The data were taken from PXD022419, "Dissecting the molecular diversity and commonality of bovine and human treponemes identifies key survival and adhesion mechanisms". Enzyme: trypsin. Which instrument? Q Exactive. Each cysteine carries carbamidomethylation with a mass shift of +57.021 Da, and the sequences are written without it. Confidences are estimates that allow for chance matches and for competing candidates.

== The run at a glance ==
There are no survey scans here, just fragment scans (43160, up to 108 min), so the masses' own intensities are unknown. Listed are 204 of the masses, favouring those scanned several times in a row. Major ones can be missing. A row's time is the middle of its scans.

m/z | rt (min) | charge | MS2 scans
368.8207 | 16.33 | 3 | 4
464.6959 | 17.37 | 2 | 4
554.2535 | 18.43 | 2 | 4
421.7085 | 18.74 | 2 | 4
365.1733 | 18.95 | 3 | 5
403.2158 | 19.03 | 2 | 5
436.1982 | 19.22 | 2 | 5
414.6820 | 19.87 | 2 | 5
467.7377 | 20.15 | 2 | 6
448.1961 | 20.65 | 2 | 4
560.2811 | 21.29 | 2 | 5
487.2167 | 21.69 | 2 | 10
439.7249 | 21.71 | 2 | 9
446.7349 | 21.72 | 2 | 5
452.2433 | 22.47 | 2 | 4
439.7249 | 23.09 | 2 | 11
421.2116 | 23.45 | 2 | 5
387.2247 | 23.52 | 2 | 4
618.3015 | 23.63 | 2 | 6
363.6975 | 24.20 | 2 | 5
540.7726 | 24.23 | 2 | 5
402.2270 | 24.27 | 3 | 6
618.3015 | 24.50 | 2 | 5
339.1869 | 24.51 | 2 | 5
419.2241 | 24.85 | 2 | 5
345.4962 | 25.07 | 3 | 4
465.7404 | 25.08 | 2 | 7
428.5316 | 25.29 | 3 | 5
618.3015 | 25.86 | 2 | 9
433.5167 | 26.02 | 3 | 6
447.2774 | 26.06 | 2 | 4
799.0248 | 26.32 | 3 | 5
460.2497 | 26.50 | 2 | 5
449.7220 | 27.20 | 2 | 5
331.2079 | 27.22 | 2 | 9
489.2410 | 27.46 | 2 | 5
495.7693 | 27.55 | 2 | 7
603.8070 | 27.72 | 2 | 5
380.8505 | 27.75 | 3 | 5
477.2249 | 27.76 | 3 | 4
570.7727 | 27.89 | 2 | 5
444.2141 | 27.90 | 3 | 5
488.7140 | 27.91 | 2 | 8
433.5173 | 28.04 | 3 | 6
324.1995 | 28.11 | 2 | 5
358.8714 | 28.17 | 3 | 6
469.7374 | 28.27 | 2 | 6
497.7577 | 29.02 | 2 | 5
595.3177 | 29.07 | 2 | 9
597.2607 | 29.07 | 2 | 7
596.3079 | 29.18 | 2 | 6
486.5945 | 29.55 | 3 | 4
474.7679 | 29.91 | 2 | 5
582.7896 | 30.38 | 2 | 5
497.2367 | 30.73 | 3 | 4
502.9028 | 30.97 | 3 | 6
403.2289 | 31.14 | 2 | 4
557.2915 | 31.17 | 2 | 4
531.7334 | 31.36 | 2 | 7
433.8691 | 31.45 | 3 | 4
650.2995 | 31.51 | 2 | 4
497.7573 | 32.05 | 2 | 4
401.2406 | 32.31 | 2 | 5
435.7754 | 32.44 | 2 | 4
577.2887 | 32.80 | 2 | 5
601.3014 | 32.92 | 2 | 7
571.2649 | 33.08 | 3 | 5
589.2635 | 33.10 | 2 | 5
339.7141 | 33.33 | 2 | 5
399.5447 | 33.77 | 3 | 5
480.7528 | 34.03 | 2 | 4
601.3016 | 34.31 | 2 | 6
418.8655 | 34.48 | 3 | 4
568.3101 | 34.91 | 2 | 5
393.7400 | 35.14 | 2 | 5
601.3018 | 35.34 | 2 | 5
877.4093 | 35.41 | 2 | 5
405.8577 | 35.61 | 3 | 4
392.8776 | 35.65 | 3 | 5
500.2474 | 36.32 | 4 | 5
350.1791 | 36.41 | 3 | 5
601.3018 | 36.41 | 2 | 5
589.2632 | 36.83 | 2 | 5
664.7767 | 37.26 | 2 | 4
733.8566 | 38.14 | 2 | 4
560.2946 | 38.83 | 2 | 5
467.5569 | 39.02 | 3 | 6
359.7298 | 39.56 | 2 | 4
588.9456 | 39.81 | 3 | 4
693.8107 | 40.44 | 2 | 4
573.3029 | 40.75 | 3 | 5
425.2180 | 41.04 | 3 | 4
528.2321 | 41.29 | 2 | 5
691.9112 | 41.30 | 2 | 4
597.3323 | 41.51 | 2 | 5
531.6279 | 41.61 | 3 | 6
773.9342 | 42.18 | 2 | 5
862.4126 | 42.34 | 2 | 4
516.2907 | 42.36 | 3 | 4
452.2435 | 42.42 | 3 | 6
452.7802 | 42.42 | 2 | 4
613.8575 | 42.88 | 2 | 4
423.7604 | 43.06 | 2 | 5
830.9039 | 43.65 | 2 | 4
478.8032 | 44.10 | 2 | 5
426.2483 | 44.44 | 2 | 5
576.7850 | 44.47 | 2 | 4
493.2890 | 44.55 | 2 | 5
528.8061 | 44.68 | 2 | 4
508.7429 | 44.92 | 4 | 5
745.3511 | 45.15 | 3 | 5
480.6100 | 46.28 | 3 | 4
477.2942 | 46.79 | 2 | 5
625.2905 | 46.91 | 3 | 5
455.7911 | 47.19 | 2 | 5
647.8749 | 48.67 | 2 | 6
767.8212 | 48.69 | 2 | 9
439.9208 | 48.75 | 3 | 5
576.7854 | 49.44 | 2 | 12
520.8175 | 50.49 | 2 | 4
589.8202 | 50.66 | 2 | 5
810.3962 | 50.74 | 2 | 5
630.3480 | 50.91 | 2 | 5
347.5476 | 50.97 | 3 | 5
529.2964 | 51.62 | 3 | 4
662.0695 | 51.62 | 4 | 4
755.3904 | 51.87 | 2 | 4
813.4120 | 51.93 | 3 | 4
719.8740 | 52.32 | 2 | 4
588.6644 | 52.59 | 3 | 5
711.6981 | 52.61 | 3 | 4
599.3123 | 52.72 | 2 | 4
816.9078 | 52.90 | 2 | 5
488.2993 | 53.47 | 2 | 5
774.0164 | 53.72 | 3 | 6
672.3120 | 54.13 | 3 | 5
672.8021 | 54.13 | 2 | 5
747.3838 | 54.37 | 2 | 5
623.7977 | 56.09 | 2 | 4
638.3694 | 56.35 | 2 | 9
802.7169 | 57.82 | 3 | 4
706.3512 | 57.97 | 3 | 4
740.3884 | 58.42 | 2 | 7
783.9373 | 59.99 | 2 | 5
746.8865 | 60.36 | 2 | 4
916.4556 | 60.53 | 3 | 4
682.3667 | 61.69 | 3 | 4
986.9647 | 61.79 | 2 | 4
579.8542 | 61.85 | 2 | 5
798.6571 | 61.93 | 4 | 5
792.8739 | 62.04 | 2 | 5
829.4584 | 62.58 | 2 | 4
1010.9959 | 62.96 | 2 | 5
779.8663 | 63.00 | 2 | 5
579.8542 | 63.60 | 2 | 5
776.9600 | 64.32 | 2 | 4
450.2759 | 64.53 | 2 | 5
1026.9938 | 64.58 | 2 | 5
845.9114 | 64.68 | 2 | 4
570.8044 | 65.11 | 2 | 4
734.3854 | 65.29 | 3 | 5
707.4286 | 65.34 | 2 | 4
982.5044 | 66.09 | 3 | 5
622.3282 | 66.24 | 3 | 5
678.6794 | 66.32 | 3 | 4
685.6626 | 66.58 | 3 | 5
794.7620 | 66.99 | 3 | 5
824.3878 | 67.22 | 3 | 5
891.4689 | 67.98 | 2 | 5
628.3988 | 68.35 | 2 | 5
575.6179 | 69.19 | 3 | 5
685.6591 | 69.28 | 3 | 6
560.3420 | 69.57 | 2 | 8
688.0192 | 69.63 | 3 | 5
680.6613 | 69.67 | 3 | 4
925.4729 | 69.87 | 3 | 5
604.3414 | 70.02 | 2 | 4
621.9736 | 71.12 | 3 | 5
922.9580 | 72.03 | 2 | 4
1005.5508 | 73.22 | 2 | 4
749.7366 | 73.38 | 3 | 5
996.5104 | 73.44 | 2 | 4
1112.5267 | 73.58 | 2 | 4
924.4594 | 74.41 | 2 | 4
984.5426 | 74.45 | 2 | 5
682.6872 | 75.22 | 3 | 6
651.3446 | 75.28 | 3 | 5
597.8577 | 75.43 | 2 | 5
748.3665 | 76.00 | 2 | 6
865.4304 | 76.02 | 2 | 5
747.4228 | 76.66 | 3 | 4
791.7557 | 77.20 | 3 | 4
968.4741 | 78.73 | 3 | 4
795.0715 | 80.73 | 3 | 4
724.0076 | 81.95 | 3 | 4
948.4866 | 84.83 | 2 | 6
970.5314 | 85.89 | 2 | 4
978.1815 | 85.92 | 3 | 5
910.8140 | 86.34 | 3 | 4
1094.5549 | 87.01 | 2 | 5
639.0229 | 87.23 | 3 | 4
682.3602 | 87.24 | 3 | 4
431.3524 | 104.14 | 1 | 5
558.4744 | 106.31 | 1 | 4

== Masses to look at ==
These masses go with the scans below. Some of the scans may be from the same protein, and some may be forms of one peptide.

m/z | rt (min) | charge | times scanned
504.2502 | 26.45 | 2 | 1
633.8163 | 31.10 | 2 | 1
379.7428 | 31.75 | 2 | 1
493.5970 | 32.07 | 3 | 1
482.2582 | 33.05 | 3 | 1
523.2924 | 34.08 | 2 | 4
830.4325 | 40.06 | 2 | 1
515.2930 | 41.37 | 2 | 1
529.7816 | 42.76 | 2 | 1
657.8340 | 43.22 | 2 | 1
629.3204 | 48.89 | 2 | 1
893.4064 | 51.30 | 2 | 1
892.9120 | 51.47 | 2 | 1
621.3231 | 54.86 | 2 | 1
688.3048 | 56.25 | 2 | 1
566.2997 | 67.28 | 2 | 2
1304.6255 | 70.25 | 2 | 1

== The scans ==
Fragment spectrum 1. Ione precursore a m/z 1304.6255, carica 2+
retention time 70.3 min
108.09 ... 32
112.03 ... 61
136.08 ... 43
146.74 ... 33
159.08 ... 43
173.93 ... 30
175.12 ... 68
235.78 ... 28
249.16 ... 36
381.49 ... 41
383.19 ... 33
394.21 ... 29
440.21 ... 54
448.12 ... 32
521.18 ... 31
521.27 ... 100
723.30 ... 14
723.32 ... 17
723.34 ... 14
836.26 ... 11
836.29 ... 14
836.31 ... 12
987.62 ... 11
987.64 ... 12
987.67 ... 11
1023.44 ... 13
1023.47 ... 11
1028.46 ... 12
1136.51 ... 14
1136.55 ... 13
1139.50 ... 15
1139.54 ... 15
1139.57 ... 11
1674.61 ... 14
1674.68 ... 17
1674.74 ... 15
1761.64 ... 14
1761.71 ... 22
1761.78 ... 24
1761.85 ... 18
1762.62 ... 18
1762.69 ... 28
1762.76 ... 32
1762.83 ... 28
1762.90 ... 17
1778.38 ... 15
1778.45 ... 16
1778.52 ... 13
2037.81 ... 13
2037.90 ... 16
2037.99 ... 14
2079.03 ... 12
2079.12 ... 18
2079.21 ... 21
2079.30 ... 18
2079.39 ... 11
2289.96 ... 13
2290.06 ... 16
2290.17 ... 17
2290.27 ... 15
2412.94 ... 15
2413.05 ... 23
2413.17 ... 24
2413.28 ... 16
Ion assignments:
175.12  y1 +R
521.27  y5
723.32  y7 +SD
1023.44  y9 +NW
1136.55  y10 +L
1674.74  y14
1761.78  y15 +S
2037.90  y17 +YI
383.19  b4-H2O
440.21  b5-H2O
136.08  Imm-Y
Rank 1: ELGTGIYISNFNYLNWSDTSSAR (prob. 90%)

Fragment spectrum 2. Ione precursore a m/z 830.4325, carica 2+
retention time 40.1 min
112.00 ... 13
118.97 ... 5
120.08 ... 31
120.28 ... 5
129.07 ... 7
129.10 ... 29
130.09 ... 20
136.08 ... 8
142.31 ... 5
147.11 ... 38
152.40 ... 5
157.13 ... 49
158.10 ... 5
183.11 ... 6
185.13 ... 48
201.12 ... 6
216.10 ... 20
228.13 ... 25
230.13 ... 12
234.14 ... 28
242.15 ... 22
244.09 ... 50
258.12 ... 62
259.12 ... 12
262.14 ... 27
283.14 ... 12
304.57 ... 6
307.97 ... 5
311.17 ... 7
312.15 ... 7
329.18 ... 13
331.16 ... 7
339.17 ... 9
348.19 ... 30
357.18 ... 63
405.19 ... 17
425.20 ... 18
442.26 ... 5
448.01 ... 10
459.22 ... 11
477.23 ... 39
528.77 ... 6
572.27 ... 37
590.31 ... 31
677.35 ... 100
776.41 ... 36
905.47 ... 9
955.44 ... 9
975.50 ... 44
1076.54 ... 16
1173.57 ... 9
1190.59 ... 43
Ion assignments:
147.11  y1 +K
234.14  y2 +S
348.19  y3 +N
477.23  y4 +E
590.31  y5 +L
677.35  y6 +S
776.41  y7 +V
975.50  y9 +AQ
185.13  b2 +LA
242.15  b3 +G
357.18  b4 +D
129.10  y1-H2O
130.09  y1-NH3
331.16  y3-NH3
459.22  y4-H2O
1173.57  y11-NH3
339.17  b4-H2O
157.13  a2
329.18  a4
129.07  internal AG
183.11  internal SL-H2O
201.12  internal SL
216.10  internal NT
228.13  internal LN
244.09  internal EN
Rank 1: LAGDLNTAQVSLENSK (prob. 99%)

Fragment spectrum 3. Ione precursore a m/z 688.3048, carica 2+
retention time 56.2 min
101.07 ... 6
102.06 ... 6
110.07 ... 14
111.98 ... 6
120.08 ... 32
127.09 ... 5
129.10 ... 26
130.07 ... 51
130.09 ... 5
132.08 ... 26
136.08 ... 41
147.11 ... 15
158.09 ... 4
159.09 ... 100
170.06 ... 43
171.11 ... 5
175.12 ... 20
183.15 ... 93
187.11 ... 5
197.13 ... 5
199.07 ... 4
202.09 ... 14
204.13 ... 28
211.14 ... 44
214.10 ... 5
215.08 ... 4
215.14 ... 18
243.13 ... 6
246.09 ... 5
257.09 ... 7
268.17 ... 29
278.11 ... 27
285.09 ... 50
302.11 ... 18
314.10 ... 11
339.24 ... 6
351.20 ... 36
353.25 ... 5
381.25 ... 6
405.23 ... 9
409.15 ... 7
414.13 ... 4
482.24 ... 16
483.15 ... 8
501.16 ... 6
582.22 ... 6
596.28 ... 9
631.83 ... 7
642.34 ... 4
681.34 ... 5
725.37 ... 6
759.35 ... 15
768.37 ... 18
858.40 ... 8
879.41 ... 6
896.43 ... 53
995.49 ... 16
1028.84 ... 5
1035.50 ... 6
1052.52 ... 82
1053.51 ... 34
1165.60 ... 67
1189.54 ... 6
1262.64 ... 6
Ion assignments:
147.11  y1 +K
204.13  y2 +G
351.20  y3 +F
482.24  y4 +M
596.28  y5 +N
759.35  y6 +Y
302.11  b2 +WD
129.10  y1-H2O
130.09  y1-NH3
187.11  y2-NH3
409.15  internal YNM
102.06  Imm-E
120.08  Imm-F
136.08  Imm-Y
159.09  Imm-W
Rank 1: WDESVYNMFGK (prob. 99%)
Likely also present: LPIGVQSFEVMR/2 at m/z 688.37, with y1 175.12, b2 211.14, b4 381.25, y3 405.23, y6 768.37, y7 896.43, y8 995.49, y9 1052.52, y10 1165.60

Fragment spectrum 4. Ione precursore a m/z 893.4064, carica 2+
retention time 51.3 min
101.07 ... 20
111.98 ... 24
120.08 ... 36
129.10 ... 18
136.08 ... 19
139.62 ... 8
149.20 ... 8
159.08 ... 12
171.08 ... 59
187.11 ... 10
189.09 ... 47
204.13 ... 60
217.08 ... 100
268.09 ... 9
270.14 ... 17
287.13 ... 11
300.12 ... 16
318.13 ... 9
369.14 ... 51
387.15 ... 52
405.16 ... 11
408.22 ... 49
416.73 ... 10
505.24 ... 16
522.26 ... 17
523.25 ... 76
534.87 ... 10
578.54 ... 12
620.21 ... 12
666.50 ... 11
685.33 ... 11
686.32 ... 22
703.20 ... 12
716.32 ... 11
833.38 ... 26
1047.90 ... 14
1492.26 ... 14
Ion assignments:
204.13  y2 +GK
408.22  y4 +GF
523.25  y5 +N[Deamidated]
686.32  y6 +Y
833.38  y7 +F
217.08  b2 +TD
318.13  b3 +T
405.16  b4 +S
129.10  y1-H2O
187.11  y2-NH3
300.12  b3-H2O
387.15  b4-H2O
189.09  a2
159.08  internal SA
287.13  internal SAQ
101.07  Imm-Q
120.08  Imm-F
136.08  Imm-Y
Rank 1: TDTSVSAQYFYN[Deamidated]GFGK (prob. 98%)

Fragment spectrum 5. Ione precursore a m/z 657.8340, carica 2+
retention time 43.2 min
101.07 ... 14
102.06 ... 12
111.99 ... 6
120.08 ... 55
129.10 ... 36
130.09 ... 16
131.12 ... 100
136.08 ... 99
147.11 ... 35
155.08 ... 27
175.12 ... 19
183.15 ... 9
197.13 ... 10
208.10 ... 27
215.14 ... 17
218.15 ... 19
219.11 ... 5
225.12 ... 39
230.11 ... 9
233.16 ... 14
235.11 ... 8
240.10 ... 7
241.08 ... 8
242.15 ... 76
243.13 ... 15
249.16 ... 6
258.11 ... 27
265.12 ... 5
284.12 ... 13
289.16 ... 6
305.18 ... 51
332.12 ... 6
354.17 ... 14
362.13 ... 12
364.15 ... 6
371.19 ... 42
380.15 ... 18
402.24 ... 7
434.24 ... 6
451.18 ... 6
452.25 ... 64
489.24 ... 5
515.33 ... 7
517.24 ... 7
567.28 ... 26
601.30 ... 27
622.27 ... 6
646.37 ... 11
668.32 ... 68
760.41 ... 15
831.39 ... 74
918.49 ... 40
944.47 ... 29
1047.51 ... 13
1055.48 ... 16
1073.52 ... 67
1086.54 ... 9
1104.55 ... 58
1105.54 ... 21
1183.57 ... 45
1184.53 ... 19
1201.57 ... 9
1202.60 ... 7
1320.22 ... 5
Ion assignments:
147.11  y1 +K
218.15  y2 +A
305.18  y3 +S
452.25  y4 +F
567.28  y5 +D
668.32  y6 +T
831.39  y7 +Y
944.47  y8 +L
1073.52  y9 +E
1201.57  y10 +Q
242.15  b2 +IQ
371.19  b3 +E
129.10  y1-H2O
130.09  y1-NH3
434.24  y4-H2O
1183.57  y10-H2O
225.12  b2-NH3
354.17  b3-NH3
215.14  internal EL-CO
230.11  internal QE-CO
235.11  internal FS
240.10  internal QE-H2O
243.13  internal EL
258.11  internal QE
265.12  internal YT
362.13  internal YTD-H2O
364.15  internal TDF
380.15  internal YTD
451.18  internal TDFS
101.07  Imm-Q
102.06  Imm-E
120.08  Imm-F
136.08  Imm-Y
Rank 1: IQELYTDFSAK (prob. 99%)
Likely also present: IPGEGTNMLINR/2 at m/z 657.85, with y1 175.12, y2 289.16, y3 402.24, y4 515.33, y5 646.37, y8 918.49, y10 1104.55

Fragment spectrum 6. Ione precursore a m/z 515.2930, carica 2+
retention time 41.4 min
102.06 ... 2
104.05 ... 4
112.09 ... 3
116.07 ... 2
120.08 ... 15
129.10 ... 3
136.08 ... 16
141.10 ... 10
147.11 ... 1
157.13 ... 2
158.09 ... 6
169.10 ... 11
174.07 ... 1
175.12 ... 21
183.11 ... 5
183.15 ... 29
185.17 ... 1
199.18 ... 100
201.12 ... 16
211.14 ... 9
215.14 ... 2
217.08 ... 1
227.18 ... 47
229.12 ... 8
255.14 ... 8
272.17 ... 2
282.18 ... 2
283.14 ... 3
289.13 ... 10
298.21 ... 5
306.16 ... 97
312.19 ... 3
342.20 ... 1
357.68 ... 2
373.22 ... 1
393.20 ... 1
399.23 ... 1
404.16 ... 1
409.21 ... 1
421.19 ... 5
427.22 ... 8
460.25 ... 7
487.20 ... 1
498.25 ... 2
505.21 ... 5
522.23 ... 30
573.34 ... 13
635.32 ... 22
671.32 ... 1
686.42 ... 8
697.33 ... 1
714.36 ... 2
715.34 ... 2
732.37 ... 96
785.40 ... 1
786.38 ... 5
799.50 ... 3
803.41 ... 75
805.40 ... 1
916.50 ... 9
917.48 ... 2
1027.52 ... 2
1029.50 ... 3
Ion assignments:
175.12  y1 +R
306.16  y2 +M
421.19  y3 +D
522.23  y4 +T
635.32  y5 +I
732.37  y6 +P
803.41  y7 +A
916.50  y8 +I
227.18  b2 +II
298.21  b3 +A
158.09  y1-NH3
289.13  y2-NH3
404.16  y3-NH3
505.21  y4-NH3
714.36  y6-H2O
715.34  y6-NH3
357.68  y6-H2O++
785.40  y7-H2O
786.38  y7-NH3
393.20  y7-H2O++
199.18  a2
141.10  internal AP-CO
169.10  internal AP
183.15  internal PI-CO
211.14  internal PI
215.14  internal IT
217.08  internal TD
282.18  internal IAP
312.19  internal PIT
427.22  internal PITD
104.05  Imm-M
112.09  Imm-R-NH3
Rank 1: IIAPITDMR (prob. 99%)
Likely also present: EVLIISTPR/2 at m/z 514.31, with b2 229.12, y2 272.17, b3 342.20, y3 373.22, y4 460.25, y5 573.34, y6 686.42

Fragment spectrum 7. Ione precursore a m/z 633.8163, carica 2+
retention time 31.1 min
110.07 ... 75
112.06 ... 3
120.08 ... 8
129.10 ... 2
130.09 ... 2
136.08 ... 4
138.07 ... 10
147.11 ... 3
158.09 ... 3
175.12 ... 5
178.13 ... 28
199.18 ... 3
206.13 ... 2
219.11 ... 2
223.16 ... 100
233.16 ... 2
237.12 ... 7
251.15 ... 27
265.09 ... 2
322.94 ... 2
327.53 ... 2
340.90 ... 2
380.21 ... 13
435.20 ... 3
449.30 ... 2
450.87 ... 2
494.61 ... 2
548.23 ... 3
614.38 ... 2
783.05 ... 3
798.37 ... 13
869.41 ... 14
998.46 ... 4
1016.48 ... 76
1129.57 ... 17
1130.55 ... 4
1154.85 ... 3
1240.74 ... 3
Ion assignments:
175.12  y1 +R
798.37  y8
869.41  y9 +A
1016.48  y10 +F
1129.57  y11 +I
251.15  b2 +HI
158.09  y1-NH3
435.20  y4-NH3
998.46  y10-H2O
380.21  b3-H2O
223.16  a2
219.11  internal FA
120.08  Imm-F
136.08  Imm-Y
Rank 1: HIFASTGTYGGR (prob. 90%)

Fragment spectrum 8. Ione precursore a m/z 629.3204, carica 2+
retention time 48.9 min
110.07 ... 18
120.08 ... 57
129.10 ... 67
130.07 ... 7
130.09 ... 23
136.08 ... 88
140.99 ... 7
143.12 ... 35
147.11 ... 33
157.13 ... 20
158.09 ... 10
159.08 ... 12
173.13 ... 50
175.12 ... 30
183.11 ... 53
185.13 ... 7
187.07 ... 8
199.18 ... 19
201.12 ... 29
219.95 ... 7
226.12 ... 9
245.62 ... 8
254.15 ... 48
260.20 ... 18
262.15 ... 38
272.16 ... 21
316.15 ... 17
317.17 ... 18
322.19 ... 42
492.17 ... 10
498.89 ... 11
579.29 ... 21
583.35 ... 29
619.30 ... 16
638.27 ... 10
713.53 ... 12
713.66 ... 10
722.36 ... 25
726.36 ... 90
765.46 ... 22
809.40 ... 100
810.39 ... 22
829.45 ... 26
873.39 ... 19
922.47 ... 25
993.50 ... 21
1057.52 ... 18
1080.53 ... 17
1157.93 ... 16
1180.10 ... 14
Ion assignments:
175.12  y1 +R
322.19  y2 +F
579.29  y4 +QE
726.36  y5 +F
873.39  y6 +M[Oxidation]
1057.52  y8 +AI
201.12  b2 +LS
272.16  b3 +A
158.09  y1-NH3
809.40  y6-CH4SO
183.11  b2-H2O
254.15  b3-H2O
173.13  a2
120.08  Imm-F
Rank 1: LSAIM[Oxidation]FQEFR (prob. 99%)

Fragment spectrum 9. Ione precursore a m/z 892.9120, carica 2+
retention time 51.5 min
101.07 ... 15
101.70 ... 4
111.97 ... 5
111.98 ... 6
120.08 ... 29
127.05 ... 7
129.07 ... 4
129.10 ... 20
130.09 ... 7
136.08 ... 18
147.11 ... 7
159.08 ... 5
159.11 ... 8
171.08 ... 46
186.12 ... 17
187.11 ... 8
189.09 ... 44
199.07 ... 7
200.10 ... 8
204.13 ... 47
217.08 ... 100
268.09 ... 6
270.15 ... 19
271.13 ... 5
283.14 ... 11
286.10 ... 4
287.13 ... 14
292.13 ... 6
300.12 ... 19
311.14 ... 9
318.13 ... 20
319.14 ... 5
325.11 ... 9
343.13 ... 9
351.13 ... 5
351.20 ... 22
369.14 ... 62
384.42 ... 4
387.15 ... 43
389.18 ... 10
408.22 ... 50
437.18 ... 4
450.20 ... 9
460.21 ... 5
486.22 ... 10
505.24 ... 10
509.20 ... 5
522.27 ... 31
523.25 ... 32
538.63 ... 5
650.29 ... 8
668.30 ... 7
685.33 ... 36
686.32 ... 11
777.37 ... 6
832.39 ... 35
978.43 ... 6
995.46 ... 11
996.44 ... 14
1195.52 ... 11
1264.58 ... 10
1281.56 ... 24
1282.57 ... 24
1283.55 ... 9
Against scan 4, this peptide measures about 0.99 Da lighter. The peaks in common include scan 4's b2, b3, y2 and y4. Shifted by that mass: that scan's y5 to 522.27, y6 to 685.33.
Ion assignments:
147.11  y1 +K
204.13  y2 +G
351.20  y3 +F
408.22  y4 +G
522.27  y5 +N
685.33  y6 +Y
995.46  y8 +YF
217.08  b2 +TD
318.13  b3 +T
129.10  y1-H2O
130.09  y1-NH3
186.12  y2-H2O
187.11  y2-NH3
505.24  y5-NH3
668.30  y6-NH3
978.43  y8-NH3
199.07  b2-H2O
300.12  b3-H2O
387.15  b4-H2O
486.22  b5-H2O
189.09  a2
159.08  internal SA
200.10  internal AQ
287.13  internal SAQ
292.13  internal QY
319.14  internal NGF
450.20  internal SAQY
101.07  Imm-Q
120.08  Imm-F
136.08  Imm-Y
Rank 1: TDTSVSAQYFYNGFGK (prob. 99%)

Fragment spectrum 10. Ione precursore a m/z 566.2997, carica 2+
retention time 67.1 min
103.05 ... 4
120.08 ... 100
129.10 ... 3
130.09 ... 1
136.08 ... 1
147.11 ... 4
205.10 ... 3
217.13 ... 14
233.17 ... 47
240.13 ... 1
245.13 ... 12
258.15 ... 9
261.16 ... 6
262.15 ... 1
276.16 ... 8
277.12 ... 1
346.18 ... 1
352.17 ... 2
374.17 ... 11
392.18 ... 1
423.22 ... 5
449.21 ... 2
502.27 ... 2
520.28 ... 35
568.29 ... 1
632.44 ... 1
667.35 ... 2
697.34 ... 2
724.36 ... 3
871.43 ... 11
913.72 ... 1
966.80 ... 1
Ion assignments:
147.11  y1 +K
276.16  y2 +E
423.22  y3 +F
520.28  y4 +P
667.35  y5 +F
871.43  y7 +FG
261.16  b2 +FI
129.10  y1-H2O
130.09  y1-NH3
258.15  y2-H2O
502.27  y4-H2O
233.17  a2
205.10  internal FG
217.13  internal FP-CO
245.13  internal FP
277.12  internal FE
374.17  internal PFE
120.08  Imm-F
Rank 1: FIFGFPFEK (prob. 99%)

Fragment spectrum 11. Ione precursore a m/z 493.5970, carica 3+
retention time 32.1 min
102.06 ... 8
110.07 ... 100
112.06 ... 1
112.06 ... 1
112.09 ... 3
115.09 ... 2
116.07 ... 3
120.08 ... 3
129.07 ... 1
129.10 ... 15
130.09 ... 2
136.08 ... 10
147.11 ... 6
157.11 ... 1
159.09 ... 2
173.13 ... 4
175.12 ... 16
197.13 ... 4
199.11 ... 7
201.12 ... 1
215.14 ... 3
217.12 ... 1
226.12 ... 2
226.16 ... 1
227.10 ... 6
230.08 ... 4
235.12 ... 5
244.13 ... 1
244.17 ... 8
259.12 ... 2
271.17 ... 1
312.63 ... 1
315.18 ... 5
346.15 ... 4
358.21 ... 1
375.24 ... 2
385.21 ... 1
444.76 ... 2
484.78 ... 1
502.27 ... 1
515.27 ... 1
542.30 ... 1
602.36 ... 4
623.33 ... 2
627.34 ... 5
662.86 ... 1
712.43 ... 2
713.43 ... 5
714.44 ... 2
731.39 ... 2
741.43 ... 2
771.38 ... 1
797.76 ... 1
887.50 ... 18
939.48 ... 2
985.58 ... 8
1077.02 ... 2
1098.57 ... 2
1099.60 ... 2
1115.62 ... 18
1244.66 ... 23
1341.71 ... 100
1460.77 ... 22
Ion assignments:
175.12  y1 +R
375.24  y3 +SL
602.36  y6 +GAV
887.50  y8 +RE
1115.62  y10 +LD
1244.66  y11 +E
1341.71  y12 +P
235.12  b2 +HP
157.11  y1-H2O
271.17  y2-NH3
358.21  y3-NH3
346.15  b3-H2O
129.07  internal GA
173.13  internal SL-CO
199.11  internal PE-CO
201.12  internal SL
227.10  internal PE
102.06  Imm-E
110.07  Imm-H
112.09  Imm-R-NH3
Rank 1: HPELDREGAVSLR (prob. 99%)

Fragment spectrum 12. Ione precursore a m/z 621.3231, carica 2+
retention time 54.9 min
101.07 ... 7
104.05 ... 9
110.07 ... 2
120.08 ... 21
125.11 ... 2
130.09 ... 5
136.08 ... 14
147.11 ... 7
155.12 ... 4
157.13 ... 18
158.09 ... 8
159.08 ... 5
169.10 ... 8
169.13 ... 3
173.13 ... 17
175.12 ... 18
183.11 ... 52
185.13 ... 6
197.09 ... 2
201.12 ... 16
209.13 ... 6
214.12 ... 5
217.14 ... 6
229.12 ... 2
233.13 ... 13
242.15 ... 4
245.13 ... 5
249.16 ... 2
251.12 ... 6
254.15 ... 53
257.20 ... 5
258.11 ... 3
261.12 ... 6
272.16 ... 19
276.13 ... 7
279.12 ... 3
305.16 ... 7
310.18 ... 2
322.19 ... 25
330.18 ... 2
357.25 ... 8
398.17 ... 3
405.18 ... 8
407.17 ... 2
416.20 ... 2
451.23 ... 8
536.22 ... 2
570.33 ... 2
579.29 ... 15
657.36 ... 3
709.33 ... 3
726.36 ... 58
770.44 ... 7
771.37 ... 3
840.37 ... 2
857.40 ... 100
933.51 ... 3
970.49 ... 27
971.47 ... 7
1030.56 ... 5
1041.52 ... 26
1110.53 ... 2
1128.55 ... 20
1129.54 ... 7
Compared with scan 8, this peptide measures about 15.99 Da lighter. The peaks in common include scan 8's b2, b3, y1, y2, y4 and y5. Moved by the same mass: scan 8's y6 to 857.40, y8 to 1041.52.
Ion assignments:
175.12  y1 +R
322.19  y2 +F
451.23  y3 +E
579.29  y4 +Q
726.36  y5 +F
857.40  y6 +M
970.49  y7 +I
1041.52  y8 +A
1128.55  y9 +S
201.12  b2 +LS
272.16  b3 +A
158.09  y1-NH3
305.16  y2-NH3
709.33  y5-NH3
840.37  y6-NH3
1110.53  y9-H2O
183.11  b2-H2O
254.15  b3-H2O
173.13  a2
157.13  internal AI-CO
159.08  internal SA
185.13  internal AI
217.14  internal IM-CO
245.13  internal IM
251.12  internal MF-CO
258.11  internal QE
276.13  internal FQ
279.12  internal MF
405.18  internal FQE
407.17  internal MFQ
536.22  internal MFQE
101.07  Imm-Q
104.05  Imm-M
120.08  Imm-F
Rank 1: LSAIMFQEFR (prob. 99%)

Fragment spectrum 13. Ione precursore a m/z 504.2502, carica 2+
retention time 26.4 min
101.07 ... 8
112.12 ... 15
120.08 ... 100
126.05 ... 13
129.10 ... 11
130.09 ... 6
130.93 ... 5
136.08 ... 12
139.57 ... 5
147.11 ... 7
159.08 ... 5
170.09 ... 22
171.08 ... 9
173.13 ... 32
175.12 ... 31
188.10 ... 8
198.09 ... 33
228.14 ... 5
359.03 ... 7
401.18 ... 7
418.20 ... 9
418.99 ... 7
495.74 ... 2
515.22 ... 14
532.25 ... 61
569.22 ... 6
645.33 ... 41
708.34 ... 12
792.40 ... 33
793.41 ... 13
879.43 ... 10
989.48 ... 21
Ion assignments:
175.12  y1 +R
418.20  y3 +NE
532.25  y4 +N
645.33  y5 +L
792.40  y6 +F
879.43  y7 +S
401.18  y3-NH3
515.22  y4-NH3
198.09  b2-H2O
101.07  a1
188.10  a2
120.08  Imm-F
Rank 1: QSFLNNER (prob. 99%)

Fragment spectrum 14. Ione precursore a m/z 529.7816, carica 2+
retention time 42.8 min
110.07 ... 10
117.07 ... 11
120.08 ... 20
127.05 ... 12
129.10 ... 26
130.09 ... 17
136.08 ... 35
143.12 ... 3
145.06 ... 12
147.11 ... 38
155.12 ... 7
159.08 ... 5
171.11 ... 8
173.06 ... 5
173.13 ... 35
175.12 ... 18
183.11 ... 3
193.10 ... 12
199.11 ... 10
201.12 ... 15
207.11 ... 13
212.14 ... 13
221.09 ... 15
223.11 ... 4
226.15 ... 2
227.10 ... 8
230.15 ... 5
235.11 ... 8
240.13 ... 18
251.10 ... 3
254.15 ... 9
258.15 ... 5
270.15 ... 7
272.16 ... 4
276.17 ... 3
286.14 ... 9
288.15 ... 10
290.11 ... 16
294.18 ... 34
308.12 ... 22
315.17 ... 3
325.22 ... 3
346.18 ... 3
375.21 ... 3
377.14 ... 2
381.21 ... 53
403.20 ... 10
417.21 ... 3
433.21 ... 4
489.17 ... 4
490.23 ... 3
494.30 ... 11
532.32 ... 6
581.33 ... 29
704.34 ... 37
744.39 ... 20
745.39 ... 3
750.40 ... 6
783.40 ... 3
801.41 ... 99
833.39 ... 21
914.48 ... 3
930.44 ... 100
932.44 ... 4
Ion assignments:
147.11  y1 +K
294.18  y2 +F
381.21  y3 +S
494.30  y4 +I
581.33  y5 +S
744.39  y6 +Y
801.41  y7 +G
145.06  b2 +GS
258.15  b3 +I
315.17  b4 +G
129.10  y1-H2O
130.09  y1-NH3
276.17  y2-H2O
127.05  b2-H2O
240.13  b3-H2O
117.07  a2
230.15  a3
143.12  internal IG-CO
171.11  internal IG
173.13  internal SI-CO
183.11  internal SI-H2O
193.10  internal GY-CO
201.12  internal SI
207.11  internal SF-CO
221.09  internal GY
223.11  internal YS-CO
235.11  internal SF
251.10  internal YS
270.15  internal SIS-H2O
288.15  internal SIS
290.11  internal GYS-H2O
308.12  internal GYS
120.08  Imm-F
136.08  Imm-Y
Rank 1: GSIGYSISFK (prob. 99%)
Likely also present: GDILGTVPEGSFTHR/3 at m/z 529.27, with b2 173.06, y1 175.12, b3 286.14, y6 704.34, y7 833.39, y8 930.44

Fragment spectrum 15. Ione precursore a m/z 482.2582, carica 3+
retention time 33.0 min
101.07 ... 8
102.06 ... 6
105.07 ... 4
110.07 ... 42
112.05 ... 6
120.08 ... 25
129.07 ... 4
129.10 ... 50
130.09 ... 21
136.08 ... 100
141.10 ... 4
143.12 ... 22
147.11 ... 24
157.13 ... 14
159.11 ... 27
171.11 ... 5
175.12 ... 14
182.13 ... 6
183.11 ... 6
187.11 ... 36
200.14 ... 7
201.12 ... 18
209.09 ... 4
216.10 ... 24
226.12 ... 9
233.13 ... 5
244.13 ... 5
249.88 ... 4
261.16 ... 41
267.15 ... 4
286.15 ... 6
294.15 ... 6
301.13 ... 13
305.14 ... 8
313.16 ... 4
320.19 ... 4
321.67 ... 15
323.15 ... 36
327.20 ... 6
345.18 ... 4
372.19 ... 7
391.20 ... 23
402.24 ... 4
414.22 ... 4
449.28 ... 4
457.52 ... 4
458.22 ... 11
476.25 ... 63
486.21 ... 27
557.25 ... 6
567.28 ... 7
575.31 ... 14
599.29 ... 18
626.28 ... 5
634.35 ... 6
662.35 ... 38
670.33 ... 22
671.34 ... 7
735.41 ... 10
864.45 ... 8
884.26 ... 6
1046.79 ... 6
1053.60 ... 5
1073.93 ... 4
Ion assignments:
147.11  y1 +K
261.16  y2 +N
476.25  y4 +SQ
575.31  y5 +V
662.35  y6 +S
323.15  b3 +GQH
486.21  b4 +Y
599.29  b5 +I
670.33  b6 +A
129.10  y1-H2O
130.09  y1-NH3
244.13  y2-NH3
372.19  y3-NH3
305.14  b3-H2O
458.22  a4
159.11  internal SV-CO
183.11  internal LS-H2O
187.11  internal SV
201.12  internal LS
216.10  internal SQ
301.13  internal HY
414.22  internal HYI
101.07  Imm-Q
110.07  Imm-H
136.08  Imm-Y
Rank 1: GQHYIALSVSQNK (prob. 99%)

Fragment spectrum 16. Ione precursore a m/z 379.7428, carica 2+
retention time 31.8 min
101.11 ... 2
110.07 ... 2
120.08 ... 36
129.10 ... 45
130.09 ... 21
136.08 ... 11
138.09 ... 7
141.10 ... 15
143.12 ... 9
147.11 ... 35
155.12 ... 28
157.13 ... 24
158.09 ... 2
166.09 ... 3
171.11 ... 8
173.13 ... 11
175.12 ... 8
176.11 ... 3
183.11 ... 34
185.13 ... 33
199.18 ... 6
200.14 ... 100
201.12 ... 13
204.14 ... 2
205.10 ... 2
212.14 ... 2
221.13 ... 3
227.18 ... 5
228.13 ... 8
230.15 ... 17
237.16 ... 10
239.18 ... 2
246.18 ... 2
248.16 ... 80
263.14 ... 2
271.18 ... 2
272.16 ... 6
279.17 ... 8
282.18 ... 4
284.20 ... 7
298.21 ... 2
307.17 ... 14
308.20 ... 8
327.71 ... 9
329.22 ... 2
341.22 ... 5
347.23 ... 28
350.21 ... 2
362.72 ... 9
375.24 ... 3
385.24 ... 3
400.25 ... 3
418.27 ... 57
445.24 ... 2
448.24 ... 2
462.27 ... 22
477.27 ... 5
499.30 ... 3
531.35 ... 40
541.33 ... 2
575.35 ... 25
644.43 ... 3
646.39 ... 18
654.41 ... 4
Ion assignments:
147.11  y1 +K
248.16  y2 +T
347.23  y3 +V
418.27  y4 +A
531.35  y5 +L
644.43  y6 +L
228.13  b2 +NL
341.22  b3 +L
129.10  y1-H2O
130.09  y1-NH3
230.15  y2-H2O
329.22  y3-H2O
400.25  y4-H2O
201.12  y4-NH3++
200.14  a2
143.12  internal AV-CO
157.13  internal LA-CO
171.11  internal AV
185.13  internal LA
199.18  internal LL-CO
227.18  internal LL
272.16  internal AVT
284.20  internal LAV
298.21  internal LLA
385.24  internal LAVT
101.11  Imm-K
Rank 1: NLLAVTK (prob. 99%)

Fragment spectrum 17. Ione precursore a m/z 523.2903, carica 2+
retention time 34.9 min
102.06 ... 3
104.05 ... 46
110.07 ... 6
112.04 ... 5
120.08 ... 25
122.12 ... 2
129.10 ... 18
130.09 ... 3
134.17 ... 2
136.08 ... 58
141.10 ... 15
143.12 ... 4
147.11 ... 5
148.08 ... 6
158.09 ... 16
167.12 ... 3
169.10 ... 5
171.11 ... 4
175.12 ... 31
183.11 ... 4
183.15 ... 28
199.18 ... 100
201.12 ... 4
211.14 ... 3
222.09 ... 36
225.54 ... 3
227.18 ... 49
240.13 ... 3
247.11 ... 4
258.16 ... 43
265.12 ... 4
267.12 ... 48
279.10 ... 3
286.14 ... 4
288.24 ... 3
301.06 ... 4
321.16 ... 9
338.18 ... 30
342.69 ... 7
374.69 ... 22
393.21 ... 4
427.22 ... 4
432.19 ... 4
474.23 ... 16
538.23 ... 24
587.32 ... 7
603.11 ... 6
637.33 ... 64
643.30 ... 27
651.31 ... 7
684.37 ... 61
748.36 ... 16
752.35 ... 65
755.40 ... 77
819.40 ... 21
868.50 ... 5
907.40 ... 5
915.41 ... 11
Relative to scan 6, the neutral mass is about 15.99 Da heavier. Shared peaks include that scan's b2 and y1. Moved by the same mass: that scan's y4 to 538.23, y5 to 651.31, y6 to 748.36, y7 to 819.40.
Ion assignments:
175.12  y1 +R
538.23  y4 +TDM[Oxidation]
651.31  y5 +I
748.36  y6 +P
374.69  y6++
819.40  y7 +A
227.18  b2 +II
158.09  y1-NH3
258.16  y2-CH4SO
474.23  y4-CH4SO
587.32  y5-CH4SO
684.37  y6-CH4SO
342.69  y6-CH4SO++
755.40  y7-CH4SO
199.18  a2
427.22  internal PITD
104.05  Imm-M
Rank 1: IIAPITDM[Oxidation]R (prob. 99%)

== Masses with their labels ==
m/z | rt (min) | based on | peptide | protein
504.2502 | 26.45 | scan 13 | QSFLNNER | Uncharacterized protein (S6A8T4)
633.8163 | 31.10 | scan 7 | HIFASTGTYGGR | Zn-dependent protease (S5ZP27)
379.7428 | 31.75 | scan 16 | NLLAVTK | Zn-dependent protease (S5ZP27)
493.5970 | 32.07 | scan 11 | HPELDREGAVSLR | Uncharacterized protein (S6A8T4)
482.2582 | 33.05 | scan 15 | GQHYIALSVSQNK | Uncharacterized protein (S6A8T4)
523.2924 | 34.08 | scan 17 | IIAPITDM[Oxidation]R | Zn-dependent protease (S5ZP27)
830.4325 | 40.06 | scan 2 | LAGDLNTAQVSLENSK | Uncharacterized protein (S6A8T4)
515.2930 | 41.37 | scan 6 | IIAPITDMR | Zn-dependent protease (S5ZP27)
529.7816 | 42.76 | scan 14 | GSIGYSISFK | Uncharacterized protein (S6A8T4)
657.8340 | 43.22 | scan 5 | IQELYTDFSAK | Uncharacterized protein (S6A8T4)
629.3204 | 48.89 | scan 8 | LSAIM[Oxidation]FQEFR | Uncharacterized protein (S6A8T4)
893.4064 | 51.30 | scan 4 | TDTSVSAQYFYN[Deamidated]GFGK | Uncharacterized protein (S6A8T4)
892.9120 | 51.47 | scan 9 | TDTSVSAQYFYNGFGK | Uncharacterized protein (S6A8T4)
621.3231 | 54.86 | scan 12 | LSAIMFQEFR | Uncharacterized protein (S6A8T4)
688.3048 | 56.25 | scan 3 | WDESVYNMFGK | Zn-dependent protease (S5ZP27)
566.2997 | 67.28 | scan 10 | FIFGFPFEK | Uncharacterized protein (S6A8T4)
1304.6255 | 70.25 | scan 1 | ELGTGIYISNFNYLNWSDTSSAR | Zn-dependent protease (S5ZP27)

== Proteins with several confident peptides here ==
- Scans 1, 3, 6, 7, 16 and 17: 5 peptides of Zn-dependent protease (TPE_1903, S5ZP27, Treponema pedis). These scans cover residues 346-368, 385-411 and 414-425 of its 444 residues.
- Scans 2, 4, 5, 8, 9, 10, 11, 12, 13, 14 and 15: 9 peptides of Uncharacterized protein (TPE_1910, S6A8T4, Treponema pedis). These scans cover residues 55-70, 99-106, 132-140, 167-177, 212-224, 339-354, 368-380, 386-395 and 435-444 of its 450 residues.